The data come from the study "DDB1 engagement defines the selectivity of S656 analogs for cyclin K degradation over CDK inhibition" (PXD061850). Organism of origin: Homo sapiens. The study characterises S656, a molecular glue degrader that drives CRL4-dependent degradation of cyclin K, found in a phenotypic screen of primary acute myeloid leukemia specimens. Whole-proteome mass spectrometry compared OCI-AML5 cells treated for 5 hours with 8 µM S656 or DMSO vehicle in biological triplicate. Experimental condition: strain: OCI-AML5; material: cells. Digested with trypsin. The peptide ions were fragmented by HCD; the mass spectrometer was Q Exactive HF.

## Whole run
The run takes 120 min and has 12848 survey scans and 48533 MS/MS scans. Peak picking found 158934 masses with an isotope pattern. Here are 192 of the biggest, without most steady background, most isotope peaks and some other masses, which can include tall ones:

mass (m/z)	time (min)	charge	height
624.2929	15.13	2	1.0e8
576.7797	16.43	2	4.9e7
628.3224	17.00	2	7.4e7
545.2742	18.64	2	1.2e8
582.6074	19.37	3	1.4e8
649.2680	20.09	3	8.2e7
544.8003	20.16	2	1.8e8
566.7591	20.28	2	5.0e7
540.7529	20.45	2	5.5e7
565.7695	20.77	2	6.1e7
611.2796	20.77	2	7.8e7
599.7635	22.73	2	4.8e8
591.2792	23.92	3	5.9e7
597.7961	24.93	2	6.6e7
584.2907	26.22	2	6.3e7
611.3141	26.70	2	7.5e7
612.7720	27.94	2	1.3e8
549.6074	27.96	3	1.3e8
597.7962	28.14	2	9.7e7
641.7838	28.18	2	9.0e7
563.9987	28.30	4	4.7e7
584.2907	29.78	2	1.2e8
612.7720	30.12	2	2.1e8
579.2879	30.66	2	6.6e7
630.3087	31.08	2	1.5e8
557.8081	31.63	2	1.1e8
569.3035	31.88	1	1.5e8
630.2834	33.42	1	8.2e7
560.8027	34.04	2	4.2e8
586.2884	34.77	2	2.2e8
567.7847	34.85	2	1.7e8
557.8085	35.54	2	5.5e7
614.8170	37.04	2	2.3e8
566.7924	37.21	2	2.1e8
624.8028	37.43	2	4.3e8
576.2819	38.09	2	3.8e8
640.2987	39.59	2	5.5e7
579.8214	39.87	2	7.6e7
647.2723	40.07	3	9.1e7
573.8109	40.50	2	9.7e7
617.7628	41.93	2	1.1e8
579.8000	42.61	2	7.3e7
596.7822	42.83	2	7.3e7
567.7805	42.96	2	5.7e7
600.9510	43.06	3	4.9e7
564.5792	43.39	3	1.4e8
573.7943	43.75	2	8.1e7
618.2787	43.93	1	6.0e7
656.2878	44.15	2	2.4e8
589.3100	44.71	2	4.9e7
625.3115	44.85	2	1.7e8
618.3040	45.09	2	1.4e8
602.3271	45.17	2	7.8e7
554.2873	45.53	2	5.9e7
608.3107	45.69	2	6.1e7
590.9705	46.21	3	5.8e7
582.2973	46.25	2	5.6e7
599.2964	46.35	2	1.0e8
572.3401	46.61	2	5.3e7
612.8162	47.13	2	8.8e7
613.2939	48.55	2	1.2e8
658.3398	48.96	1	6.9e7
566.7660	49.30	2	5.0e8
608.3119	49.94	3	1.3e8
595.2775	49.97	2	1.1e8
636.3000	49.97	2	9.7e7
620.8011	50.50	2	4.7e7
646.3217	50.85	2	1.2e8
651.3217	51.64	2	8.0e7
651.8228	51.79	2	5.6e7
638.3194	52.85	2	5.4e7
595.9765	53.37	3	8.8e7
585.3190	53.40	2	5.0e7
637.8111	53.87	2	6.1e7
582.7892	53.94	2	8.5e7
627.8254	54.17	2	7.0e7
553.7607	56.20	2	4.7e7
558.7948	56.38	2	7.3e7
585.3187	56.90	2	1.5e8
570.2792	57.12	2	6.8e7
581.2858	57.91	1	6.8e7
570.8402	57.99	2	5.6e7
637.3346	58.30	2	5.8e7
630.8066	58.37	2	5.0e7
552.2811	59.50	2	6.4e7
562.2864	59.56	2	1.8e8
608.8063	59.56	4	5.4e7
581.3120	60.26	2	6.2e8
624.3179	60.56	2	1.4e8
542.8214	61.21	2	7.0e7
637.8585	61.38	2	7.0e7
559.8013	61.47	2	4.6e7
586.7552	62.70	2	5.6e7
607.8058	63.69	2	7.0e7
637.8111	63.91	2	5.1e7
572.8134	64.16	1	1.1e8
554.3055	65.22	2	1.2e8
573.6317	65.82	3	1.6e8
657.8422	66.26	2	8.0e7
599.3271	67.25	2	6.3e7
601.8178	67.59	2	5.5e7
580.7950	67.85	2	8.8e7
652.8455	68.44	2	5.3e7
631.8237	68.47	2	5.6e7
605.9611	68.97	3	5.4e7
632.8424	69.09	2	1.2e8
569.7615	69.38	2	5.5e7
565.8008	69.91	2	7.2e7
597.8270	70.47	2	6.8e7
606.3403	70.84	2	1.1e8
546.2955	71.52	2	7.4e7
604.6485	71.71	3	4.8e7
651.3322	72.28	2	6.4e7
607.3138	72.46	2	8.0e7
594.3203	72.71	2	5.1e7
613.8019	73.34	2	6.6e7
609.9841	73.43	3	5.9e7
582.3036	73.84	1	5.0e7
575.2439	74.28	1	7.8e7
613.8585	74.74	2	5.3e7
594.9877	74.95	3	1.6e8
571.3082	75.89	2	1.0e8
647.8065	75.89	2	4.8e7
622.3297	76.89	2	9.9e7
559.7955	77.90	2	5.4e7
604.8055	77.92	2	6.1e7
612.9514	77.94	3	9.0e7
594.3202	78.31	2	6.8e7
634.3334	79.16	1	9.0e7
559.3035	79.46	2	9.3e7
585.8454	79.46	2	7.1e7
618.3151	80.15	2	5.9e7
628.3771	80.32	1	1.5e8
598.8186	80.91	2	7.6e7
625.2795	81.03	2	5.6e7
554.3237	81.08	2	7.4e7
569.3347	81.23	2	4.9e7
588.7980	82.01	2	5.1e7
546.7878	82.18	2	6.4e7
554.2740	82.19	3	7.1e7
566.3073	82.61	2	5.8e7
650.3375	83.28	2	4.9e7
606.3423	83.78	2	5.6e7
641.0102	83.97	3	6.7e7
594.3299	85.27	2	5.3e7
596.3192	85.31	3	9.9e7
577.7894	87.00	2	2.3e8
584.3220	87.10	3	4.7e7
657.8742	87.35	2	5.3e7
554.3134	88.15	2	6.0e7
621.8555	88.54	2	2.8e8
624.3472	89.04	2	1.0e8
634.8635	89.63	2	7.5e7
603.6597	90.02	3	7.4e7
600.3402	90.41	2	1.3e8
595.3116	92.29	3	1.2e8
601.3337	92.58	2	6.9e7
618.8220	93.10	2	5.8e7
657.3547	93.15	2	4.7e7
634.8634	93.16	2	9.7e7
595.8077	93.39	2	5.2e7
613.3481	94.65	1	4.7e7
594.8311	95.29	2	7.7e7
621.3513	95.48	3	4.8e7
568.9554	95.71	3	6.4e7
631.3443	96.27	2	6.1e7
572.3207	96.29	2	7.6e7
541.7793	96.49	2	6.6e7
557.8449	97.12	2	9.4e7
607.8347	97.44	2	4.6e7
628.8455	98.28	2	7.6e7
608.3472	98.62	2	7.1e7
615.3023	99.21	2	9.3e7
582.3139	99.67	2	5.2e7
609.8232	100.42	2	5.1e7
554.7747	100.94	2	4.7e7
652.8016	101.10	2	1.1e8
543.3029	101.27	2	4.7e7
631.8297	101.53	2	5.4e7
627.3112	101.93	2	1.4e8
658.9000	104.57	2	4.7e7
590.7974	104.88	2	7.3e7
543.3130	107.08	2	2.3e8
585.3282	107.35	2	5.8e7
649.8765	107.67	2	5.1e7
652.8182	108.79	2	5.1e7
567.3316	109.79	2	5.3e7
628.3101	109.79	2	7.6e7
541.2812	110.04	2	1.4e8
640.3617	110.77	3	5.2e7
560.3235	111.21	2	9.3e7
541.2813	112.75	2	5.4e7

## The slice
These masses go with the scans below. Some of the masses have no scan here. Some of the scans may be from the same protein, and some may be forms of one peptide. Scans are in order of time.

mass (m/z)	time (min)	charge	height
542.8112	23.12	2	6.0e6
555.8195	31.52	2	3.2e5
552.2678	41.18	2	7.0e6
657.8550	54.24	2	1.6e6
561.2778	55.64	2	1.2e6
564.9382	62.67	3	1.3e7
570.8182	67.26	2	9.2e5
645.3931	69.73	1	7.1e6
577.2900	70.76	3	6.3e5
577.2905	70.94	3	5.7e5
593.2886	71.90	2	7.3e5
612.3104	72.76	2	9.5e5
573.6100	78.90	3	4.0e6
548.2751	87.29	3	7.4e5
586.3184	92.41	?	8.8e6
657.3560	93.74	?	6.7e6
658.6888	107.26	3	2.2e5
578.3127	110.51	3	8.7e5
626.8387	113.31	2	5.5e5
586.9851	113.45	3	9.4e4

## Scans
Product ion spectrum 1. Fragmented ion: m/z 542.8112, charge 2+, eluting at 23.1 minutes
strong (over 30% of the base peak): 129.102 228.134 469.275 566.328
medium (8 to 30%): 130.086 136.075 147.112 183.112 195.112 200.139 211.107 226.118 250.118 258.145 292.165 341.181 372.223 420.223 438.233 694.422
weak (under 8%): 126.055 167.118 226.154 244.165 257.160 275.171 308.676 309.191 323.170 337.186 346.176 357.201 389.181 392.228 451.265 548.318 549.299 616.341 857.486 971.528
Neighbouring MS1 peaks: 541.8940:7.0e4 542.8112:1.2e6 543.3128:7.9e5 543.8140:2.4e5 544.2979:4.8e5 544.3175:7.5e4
Peak identities: 147.112 is y1 +K, 275.171 is y2 +Q, 372.223 is y3 +P, 469.275 is y4 +P, 566.328 is y5 +P, 694.422 is y6 +K, 857.486 is y7 +Y, 971.528 is y8 +N, 228.134 is b2 +LN, 616.341 is b5 +YKP, 308.676 is b5^2+, 357.201 is b6^2+ +P, 129.102 is y1-H2O, 130.086 is y1-NH3, 257.160 is y2-H2O, 258.145 is y2-NH3, 451.265 is y4-H2O, 549.299 is y5-NH3, 211.107 is b2-NH3, 200.139 is a2, 167.118 is internal PP-CO, 195.112 is internal PP, 226.118 is internal PQ, 226.154 is internal KP, 292.165 is internal YK, 323.170 is internal PPQ, 420.223 is internal PPPQ, 136.075 is Y immonium
Rank 1: LNYKPPPQK (0.99)

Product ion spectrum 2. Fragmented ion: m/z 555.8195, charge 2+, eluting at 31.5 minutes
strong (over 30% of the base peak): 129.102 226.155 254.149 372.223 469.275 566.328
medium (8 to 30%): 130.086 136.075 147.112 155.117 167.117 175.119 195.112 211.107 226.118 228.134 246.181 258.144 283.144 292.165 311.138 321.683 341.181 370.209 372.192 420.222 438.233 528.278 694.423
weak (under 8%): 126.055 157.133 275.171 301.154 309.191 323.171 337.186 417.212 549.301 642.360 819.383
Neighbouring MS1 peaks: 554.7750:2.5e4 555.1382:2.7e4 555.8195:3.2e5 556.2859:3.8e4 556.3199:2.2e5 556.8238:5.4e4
Against scan 1, this peptide measures about 26.02 Da heavier. The peaks in common include scan 1's y1, y2, y3, y4, y5 and y6. Moved by the same mass, divided by the ion's charge: scan 1's b2 to 254.149, b5 to 642.360, b5^2+ to 321.683, b6^2+ to 370.209.
Peak identities: 147.112 is y1 +K, 275.171 is y2 +Q, 372.223 is y3 +P, 469.275 is y4 +P, 566.328 is y5 +P, 694.423 is y6 +K, 254.149 is b2 +(+26)-LN, 417.212 is b3 +Y, 642.360 is b5 +KP, 321.683 is b5^2+, 370.209 is b6^2+ +P, 129.102 is y1-H2O, 130.086 is y1-NH3, 258.144 is y2-NH3, 549.301 is y5-NH3, 528.278 is b4-NH3, 226.155 is a2, 167.117 is internal PP-CO, 195.112 is internal PP, 226.118 is internal PQ, 292.165 is internal YK, 323.171 is internal PPQ, 420.222 is internal PPPQ, 136.075 is Y immonium
Rank 1: (+26)-LNYKPPPQK (0.90)

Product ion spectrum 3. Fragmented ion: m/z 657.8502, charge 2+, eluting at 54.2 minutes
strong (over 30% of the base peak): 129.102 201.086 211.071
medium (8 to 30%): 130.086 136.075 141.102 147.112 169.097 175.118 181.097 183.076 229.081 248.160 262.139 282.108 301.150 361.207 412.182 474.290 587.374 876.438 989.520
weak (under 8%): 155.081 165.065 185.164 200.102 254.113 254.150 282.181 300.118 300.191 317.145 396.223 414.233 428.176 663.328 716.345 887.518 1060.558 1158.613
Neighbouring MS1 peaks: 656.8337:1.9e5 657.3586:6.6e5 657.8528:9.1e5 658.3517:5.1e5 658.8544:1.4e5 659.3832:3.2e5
Peak identities: 147.112 is y1 +K, 262.139 is y2 +D, 361.207 is y3 +V, 474.290 is y4 +I, 587.374 is y5 +I, 887.518 is y8 +NSV, 229.081 is b2 +(+26)-DS, 300.118 is b3 +A, 428.176 is b4 +Q, 129.102 is y1-H2O, 130.086 is y1-NH3, 211.071 is b2-H2O, 282.108 is b3-H2O, 201.086 is a2, 200.102 is internal AQ, 282.181 is internal SVI-H2O, 300.191 is internal SVI, 301.150 is internal NSV, 414.233 is internal NSVI
Rank 1: (+26)-DSAQNSVIIVDK (0.90)

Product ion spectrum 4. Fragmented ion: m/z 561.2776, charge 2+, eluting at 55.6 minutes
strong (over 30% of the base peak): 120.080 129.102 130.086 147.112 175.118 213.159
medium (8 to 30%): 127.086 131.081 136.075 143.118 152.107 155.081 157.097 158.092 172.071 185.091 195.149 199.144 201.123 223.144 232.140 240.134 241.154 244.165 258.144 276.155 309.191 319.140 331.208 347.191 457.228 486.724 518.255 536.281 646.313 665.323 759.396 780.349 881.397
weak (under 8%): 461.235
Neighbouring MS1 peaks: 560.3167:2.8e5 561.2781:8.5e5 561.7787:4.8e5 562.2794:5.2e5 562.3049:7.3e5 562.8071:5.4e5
Peak identities: 147.112 is y1 +K, 276.155 is y2 +E, 347.191 is y3 +A, 461.235 is y4 +N, 518.255 is y5 +G, 665.323 is y6 +F, 780.349 is y7 +D, 881.397 is y8 +T, 241.154 is b2 +(+26)-LT, 457.228 is b4 +TD, 129.102 is y1-H2O, 130.086 is y1-NH3, 258.144 is y2-H2O, 223.144 is b2-H2O, 213.159 is a2, 172.071 is internal GN, 319.140 is internal FGN, 120.080 is F immonium
Rank 1: (+26)-LTTDFGNAEK (0.90)

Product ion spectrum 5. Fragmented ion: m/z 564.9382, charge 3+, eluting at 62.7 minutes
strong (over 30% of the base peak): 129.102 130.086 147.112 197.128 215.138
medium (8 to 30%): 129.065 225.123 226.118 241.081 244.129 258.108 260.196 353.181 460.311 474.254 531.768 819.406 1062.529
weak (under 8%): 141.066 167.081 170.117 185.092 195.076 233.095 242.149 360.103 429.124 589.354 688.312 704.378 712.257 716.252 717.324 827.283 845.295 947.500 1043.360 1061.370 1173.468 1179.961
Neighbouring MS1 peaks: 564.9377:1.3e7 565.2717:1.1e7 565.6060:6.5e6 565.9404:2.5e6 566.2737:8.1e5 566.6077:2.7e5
Peak identities: 147.112 is y1 +K, 260.196 is y2 +I, 460.311 is y4 +SL, 589.354 is y5 +E, 704.378 is y6 +D, 819.406 is y7 +D, 947.500 is y8 +K, 474.254 is y8^2+, 1062.529 is y9 +D, 531.768 is y9^2+, 129.102 is y1-H2O, 130.086 is y1-NH3, 717.324 is y12-NH3^2+, 225.123 is b2-H2O, 353.181 is b3-H2O, 215.138 is a2, 242.149 is internal LQ, 244.129 is internal DK, 258.108 is internal QE, 360.103 is internal DDE
Rank 1: ELQEMDKDDESLIK (0.99)

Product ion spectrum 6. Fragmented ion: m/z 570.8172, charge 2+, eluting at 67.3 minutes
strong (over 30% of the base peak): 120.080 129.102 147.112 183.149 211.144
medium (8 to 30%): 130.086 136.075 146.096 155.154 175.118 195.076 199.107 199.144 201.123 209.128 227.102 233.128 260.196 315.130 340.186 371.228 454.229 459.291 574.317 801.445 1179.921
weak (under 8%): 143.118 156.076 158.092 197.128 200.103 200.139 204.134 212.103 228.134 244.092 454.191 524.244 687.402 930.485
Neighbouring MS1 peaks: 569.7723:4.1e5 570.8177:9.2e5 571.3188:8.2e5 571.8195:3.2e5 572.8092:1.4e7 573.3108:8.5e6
Peak identities: 147.112 is y1 +K, 260.196 is y2 +L, 459.291 is y4 +AQ, 574.317 is y5 +D, 687.402 is y6 +I, 801.445 is y7 +N, 930.485 is y8 +E, 211.144 is b2 +(+26)-LA, 340.186 is b3 +E, 454.229 is b4 +N, 129.102 is y1-H2O, 130.086 is y1-NH3, 371.228 is y3-NH3, 183.149 is a2, 200.103 is internal AQ, 200.139 is internal NI-CO, 228.134 is internal NI, 244.092 is internal EN, 315.130 is internal AEN
Rank 1: (+26)-LAENIDAQLK (0.90)

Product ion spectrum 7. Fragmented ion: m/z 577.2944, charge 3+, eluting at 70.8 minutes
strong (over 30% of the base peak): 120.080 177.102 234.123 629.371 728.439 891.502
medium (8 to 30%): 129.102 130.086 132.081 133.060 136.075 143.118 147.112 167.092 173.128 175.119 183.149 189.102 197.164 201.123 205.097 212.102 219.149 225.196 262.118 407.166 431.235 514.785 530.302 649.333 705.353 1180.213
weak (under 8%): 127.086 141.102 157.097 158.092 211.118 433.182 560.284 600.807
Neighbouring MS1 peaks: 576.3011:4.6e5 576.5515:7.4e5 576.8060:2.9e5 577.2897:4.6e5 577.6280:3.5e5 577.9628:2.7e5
Peak identities: 175.119 is y1 +R, 431.235 is y4 +GAQ, 530.302 is y5 +V, 629.371 is y6 +V, 728.439 is y7 +V, 891.502 is y8 +Y, 514.785 is y9^2+ +H, 600.807 is y10^2+ +D(cam), 649.333 is y11^2+ +P, 205.097 is b2 +GF, 158.092 is y1-NH3, 177.102 is a2, 129.102 is internal VG-CO, 157.097 is internal VG, 407.166 is internal PD(cam)H, 120.080 is F immonium, 136.075 is Y immonium
Rank 1: GFVEPD(cam)HYVVVGAQR (0.35); alternatively GFVEPDH(cam)YVVVGAQR (0.30); alternatively (cam)-GFVEPDHYVVVGAQR (0.05); alternatively none of these (0.30)

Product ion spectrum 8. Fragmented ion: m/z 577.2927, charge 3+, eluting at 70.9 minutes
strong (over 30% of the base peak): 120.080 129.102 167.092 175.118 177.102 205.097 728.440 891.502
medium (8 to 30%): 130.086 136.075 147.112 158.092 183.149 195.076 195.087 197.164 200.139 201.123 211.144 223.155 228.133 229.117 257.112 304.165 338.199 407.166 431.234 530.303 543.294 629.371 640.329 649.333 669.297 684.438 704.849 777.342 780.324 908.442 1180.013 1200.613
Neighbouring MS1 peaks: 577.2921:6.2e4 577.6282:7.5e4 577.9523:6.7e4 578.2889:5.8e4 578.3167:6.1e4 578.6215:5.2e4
Peak identities: 175.118 is y1 +R, 431.234 is y4 +GAQ, 530.303 is y5 +V, 629.371 is y6 +V, 728.440 is y7 +V, 891.502 is y8 +Y, 543.294 is y9^2+ +H(cam), 1200.613 is y10 +D, 649.333 is y11^2+ +P, 205.097 is b2 +GF, 304.165 is b3 +V, 158.092 is y1-NH3, 640.329 is y11-H2O^2+, 704.849 is y12-H2O^2+, 177.102 is a2, 201.123 is internal VE-CO, 228.133 is internal VGA, 229.117 is internal VE, 407.166 is internal PDH(cam), 669.297 is internal PDH(cam)YV, 120.080 is F immonium, 136.075 is Y immonium
Rank 1: GFVEPDH(cam)YVVVGAQR (0.75); alternatively none of these (0.25)

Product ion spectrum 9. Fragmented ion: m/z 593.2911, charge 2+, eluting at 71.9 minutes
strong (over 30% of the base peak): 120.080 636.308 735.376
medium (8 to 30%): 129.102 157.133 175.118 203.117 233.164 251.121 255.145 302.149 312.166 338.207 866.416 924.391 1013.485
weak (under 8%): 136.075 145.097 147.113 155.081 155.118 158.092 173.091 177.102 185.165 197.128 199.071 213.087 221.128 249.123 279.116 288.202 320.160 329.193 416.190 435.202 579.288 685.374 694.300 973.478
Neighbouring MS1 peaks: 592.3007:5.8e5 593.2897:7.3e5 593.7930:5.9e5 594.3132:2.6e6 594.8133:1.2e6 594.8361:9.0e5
Peak identities: 175.118 is y1 +R, 329.193 is y3 +GP, 579.288 is y5 +SY, 636.308 is y6 +G, 735.376 is y7 +V, 866.416 is y8 +M, 1013.485 is y9 +F, 173.091 is b2 +AT, 320.160 is b3 +F, 158.092 is y1-NH3, 255.145 is y2-NH3, 312.166 is y3-NH3, 155.081 is b2-H2O, 302.149 is b3-H2O, 145.097 is a2, 221.128 is internal TF-CO, 249.123 is internal TF, 251.121 is internal FM-CO, 279.116 is internal FM, 435.202 is internal FMVG, 120.080 is F immonium, 136.075 is Y immonium
Rank 1: ATFMVGSYGPR (0.99)

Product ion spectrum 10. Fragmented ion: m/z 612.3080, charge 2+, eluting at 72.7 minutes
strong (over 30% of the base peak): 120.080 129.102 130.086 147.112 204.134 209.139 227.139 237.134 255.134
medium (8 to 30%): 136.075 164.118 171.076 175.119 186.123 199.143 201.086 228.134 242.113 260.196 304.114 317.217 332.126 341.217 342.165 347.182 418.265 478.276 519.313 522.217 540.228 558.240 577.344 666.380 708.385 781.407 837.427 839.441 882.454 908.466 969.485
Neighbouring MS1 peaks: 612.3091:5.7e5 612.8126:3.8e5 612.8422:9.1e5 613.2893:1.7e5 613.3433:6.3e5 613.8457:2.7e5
Peak identities: 147.112 is y1 +K, 260.196 is y2 +I, 418.265 is y4 +GT, 519.313 is y5 +T, 666.380 is y6 +F, 781.407 is y7 +D, 882.454 is y8 +T, 969.485 is y9 +S, 255.134 is b2 +(+26)-LD, 342.165 is b3 +S, 558.240 is b5 +TD, 129.102 is y1-H2O, 130.086 is y1-NH3, 540.228 is b5-H2O, 227.139 is a2, 304.114 is internal DST, 120.080 is F immonium
Rank 1: (+26)-LDSTDFTGTIK (0.90)

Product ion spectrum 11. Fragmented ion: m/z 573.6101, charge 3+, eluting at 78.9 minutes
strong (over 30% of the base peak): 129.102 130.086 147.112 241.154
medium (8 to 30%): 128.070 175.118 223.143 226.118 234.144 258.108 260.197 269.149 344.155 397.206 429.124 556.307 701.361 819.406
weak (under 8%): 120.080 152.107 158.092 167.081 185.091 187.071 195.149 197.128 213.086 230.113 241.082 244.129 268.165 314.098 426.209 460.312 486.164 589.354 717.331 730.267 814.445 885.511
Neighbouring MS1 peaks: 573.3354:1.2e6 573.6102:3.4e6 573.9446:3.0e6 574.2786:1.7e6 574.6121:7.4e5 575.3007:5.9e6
Relative to scan 5, this peptide measures about 26.02 Da heavier. Recurring here: scan 5's y1, y2, y4, y5 and y7.
Peak identities: 147.112 is y1 +K, 260.197 is y2 +I, 460.312 is y4 +SL, 589.354 is y5 +E, 819.406 is y7 +DD, 269.149 is b2 +(+26)-EL, 397.206 is b3 +Q, 129.102 is y1-H2O, 130.086 is y1-NH3, 717.331 is y12-NH3^2+, 128.070 is a1, 241.154 is a2, 230.113 is internal QE-CO, 244.129 is internal DK, 258.108 is internal QE
Rank 1: (+26)-ELQEMDKDDESLIK (0.90)

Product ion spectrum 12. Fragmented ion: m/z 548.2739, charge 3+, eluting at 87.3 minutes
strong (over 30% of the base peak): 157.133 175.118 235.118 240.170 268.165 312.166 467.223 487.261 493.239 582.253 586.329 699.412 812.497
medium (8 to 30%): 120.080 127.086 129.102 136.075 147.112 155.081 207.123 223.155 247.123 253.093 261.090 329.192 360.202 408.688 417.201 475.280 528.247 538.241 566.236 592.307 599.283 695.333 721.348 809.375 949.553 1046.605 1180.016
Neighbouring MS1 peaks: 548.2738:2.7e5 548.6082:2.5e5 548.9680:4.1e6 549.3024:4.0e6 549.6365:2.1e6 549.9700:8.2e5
Peak identities: 175.118 is y1 +R, 467.223 is y3 +YE, 582.253 is y4 +D, 695.333 is y5 +L, 809.375 is y6 +N, 493.239 is b4, 247.123 is b4^2+, 592.307 is b5 +V, 721.348 is b6 +E, 360.202 is b3-H2O, 136.075 is Y immonium
Rank 1: (+26)-LTHDVELNLDYER (0.85); alternatively none of these (0.15)

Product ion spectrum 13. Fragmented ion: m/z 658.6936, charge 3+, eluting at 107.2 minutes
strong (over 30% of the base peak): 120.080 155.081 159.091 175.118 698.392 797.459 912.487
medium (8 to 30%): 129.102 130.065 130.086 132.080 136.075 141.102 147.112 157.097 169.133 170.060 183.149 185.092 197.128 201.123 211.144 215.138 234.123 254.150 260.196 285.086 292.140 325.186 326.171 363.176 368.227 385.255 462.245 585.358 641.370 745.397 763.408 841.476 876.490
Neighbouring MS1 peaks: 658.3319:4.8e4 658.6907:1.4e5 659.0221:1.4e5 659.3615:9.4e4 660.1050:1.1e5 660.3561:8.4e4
Peak identities: 175.118 is y1 +R, 385.255 is y3 +PL, 641.370 is y6 +GQA, 698.392 is y7 +G, 797.459 is y8 +V, 912.487 is y9 +D, 363.176 is b4, 462.245 is b5 +V, 763.408 is b8 +SLT, 876.490 is b9 +L, 368.227 is y3-NH3, 745.397 is b8-H2O, 141.102 is a2, 129.102 is internal VG-CO, 155.081 is internal PG, 157.097 is internal VG, 183.149 is internal PL-CO, 197.128 is internal LT-H2O, 201.123 is internal SL, 211.144 is internal PL, 215.138 is internal LT, 292.140 is internal PGH, 159.091 is W immonium
Rank 1: APGHVSLTLWDVGGQAPLR (0.99)

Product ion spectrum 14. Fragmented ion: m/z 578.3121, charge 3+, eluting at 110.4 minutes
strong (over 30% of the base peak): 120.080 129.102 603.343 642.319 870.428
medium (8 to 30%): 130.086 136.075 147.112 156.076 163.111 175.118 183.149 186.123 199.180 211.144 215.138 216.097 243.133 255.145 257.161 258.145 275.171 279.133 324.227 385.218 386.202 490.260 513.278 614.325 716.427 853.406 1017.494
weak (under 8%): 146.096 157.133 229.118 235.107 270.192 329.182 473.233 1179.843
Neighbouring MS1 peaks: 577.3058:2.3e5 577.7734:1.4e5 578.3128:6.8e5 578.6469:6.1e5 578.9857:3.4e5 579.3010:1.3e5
Peak identities: 147.112 is y1 +K, 275.171 is y2 +Q, 490.260 is y4 +SQ, 603.343 is y5 +L, 716.427 is y6 +I, 270.192 is b2 +RL, 385.218 is b3 +D, 513.278 is b4 +Q, 642.319 is b5 +E, 870.428 is b7 +LD, 1017.494 is b8 +F, 129.102 is y1-H2O, 130.086 is y1-NH3, 257.161 is y2-H2O, 258.145 is y2-NH3, 386.202 is y3-NH3, 473.233 is y4-NH3, 853.406 is b7-NH3, 614.325 is a5, 215.138 is internal EL-CO, 216.097 is internal SQ, 229.118 is internal LD, 243.133 is internal EL, 329.182 is internal LSQ, 120.080 is F immonium
Rank 1: RLDQELDFILSQQK (0.99)

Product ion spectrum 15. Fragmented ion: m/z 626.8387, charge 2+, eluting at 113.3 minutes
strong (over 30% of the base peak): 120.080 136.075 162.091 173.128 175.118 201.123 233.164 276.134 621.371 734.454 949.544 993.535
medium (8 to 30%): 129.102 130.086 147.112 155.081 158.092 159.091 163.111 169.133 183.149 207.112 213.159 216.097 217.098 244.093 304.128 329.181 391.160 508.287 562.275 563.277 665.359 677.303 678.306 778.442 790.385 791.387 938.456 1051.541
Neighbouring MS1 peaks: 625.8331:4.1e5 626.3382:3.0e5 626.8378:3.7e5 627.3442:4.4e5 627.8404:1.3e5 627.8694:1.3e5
Peak identities: 175.118 is y1 +R, 508.287 is y4 +SFV, 621.371 is y5 +L, 734.454 is y6 +L, 949.544 is y8 +SQ, 304.128 is b2 +(+26)-YN, 391.160 is b3 +S, 158.092 is y1-NH3, 162.091 is a1, 276.134 is a2, 173.128 is internal LS-CO, 201.123 is internal LS, 216.097 is internal SQ, 329.181 is internal SQL, 120.080 is F immonium, 136.075 is Y immonium
Rank 1: (+26)-YNSQLLSFVR (0.85); alternatively none of these (0.15)

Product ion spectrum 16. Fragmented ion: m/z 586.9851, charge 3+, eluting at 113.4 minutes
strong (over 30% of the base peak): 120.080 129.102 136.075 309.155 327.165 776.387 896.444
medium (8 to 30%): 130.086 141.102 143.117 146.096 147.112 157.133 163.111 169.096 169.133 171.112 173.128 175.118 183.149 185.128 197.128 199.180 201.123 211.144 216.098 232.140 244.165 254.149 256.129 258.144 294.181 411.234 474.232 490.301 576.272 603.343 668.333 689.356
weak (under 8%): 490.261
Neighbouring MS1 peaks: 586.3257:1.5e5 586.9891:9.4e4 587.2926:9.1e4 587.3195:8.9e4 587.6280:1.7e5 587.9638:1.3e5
Peak identities: 147.112 is y1 +K, 490.261 is y4 +SQQ, 603.343 is y5 +L, 411.234 is b3 +(+26)-RLD, 668.333 is b5 +QE, 896.444 is b7 +LD, 129.102 is y1-H2O, 130.086 is y1-NH3, 258.144 is y2-NH3, 120.080 is F immonium
Rank 1: (+26)-RLDQELDFILSQQK (0.35); alternatively none of these (0.65)

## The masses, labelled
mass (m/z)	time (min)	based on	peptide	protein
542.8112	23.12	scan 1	LNYKPPPQK	ARHGDIB
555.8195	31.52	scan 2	(+26)-LNYKPPPQK	ARHGDIB
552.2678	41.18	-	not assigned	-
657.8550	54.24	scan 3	(+26)-DSAQNSVIIVDK	TFRC
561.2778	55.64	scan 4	(+26)-LTTDFGNAEK	TFRC
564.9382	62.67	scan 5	ELQEMDKDDESLIK	ARHGDIB
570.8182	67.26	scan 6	(+26)-LAENIDAQLK	NUP62
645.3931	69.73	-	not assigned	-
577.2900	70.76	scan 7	GFVEPD(cam)HYVVVGAQR (only a guess)	TFRC, if the peptide is right
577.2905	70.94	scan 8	GFVEPDH(cam)YVVVGAQR (uncertain)	TFRC, if the peptide is right
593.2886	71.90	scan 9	ATFMVGSYGPR	ARHGDIB
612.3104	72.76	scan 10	(+26)-LDSTDFTGTIK	TFRC
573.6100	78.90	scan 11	(+26)-ELQEMDKDDESLIK	ARHGDIB
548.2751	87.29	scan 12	(+26)-LTHDVELNLDYER	TFRC
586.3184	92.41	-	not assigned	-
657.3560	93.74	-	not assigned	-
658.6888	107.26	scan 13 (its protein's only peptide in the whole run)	APGHVSLTLWDVGGQAPLR	ARL11 (rests on one peptide)
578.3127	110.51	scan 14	RLDQELDFILSQQK	NUP62
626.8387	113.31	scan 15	(+26)-YNSQLLSFVR	TFRC
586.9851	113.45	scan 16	(+26)-RLDQELDFILSQQK (only a guess)	NUP62, if the peptide is right

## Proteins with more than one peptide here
- Scans 1, 2, 5, 9 and 11: 3 peptides of Rho GDP-dissociation inhibitor 2 (ARHGDIB, P52566). These scans cover residues 22-30, 34-47 and 139-149 of its 201 residues.
- Scans 3, 4, 10, 12 and 15: 5 peptides of Transferrin receptor protein 1 (TFRC, P02786). These scans cover residues 135-145, 194-205, 601-623 and 656-665 of its 760 residues. Scans 7 and 8 may belong here too.
- Scans 6 and 14: 2 peptides of Nuclear pore glycoprotein p62 (NUP62, P37198). These scans cover residues 388-401 and 436-445 of its 522 residues. Scan 16 may belong here too.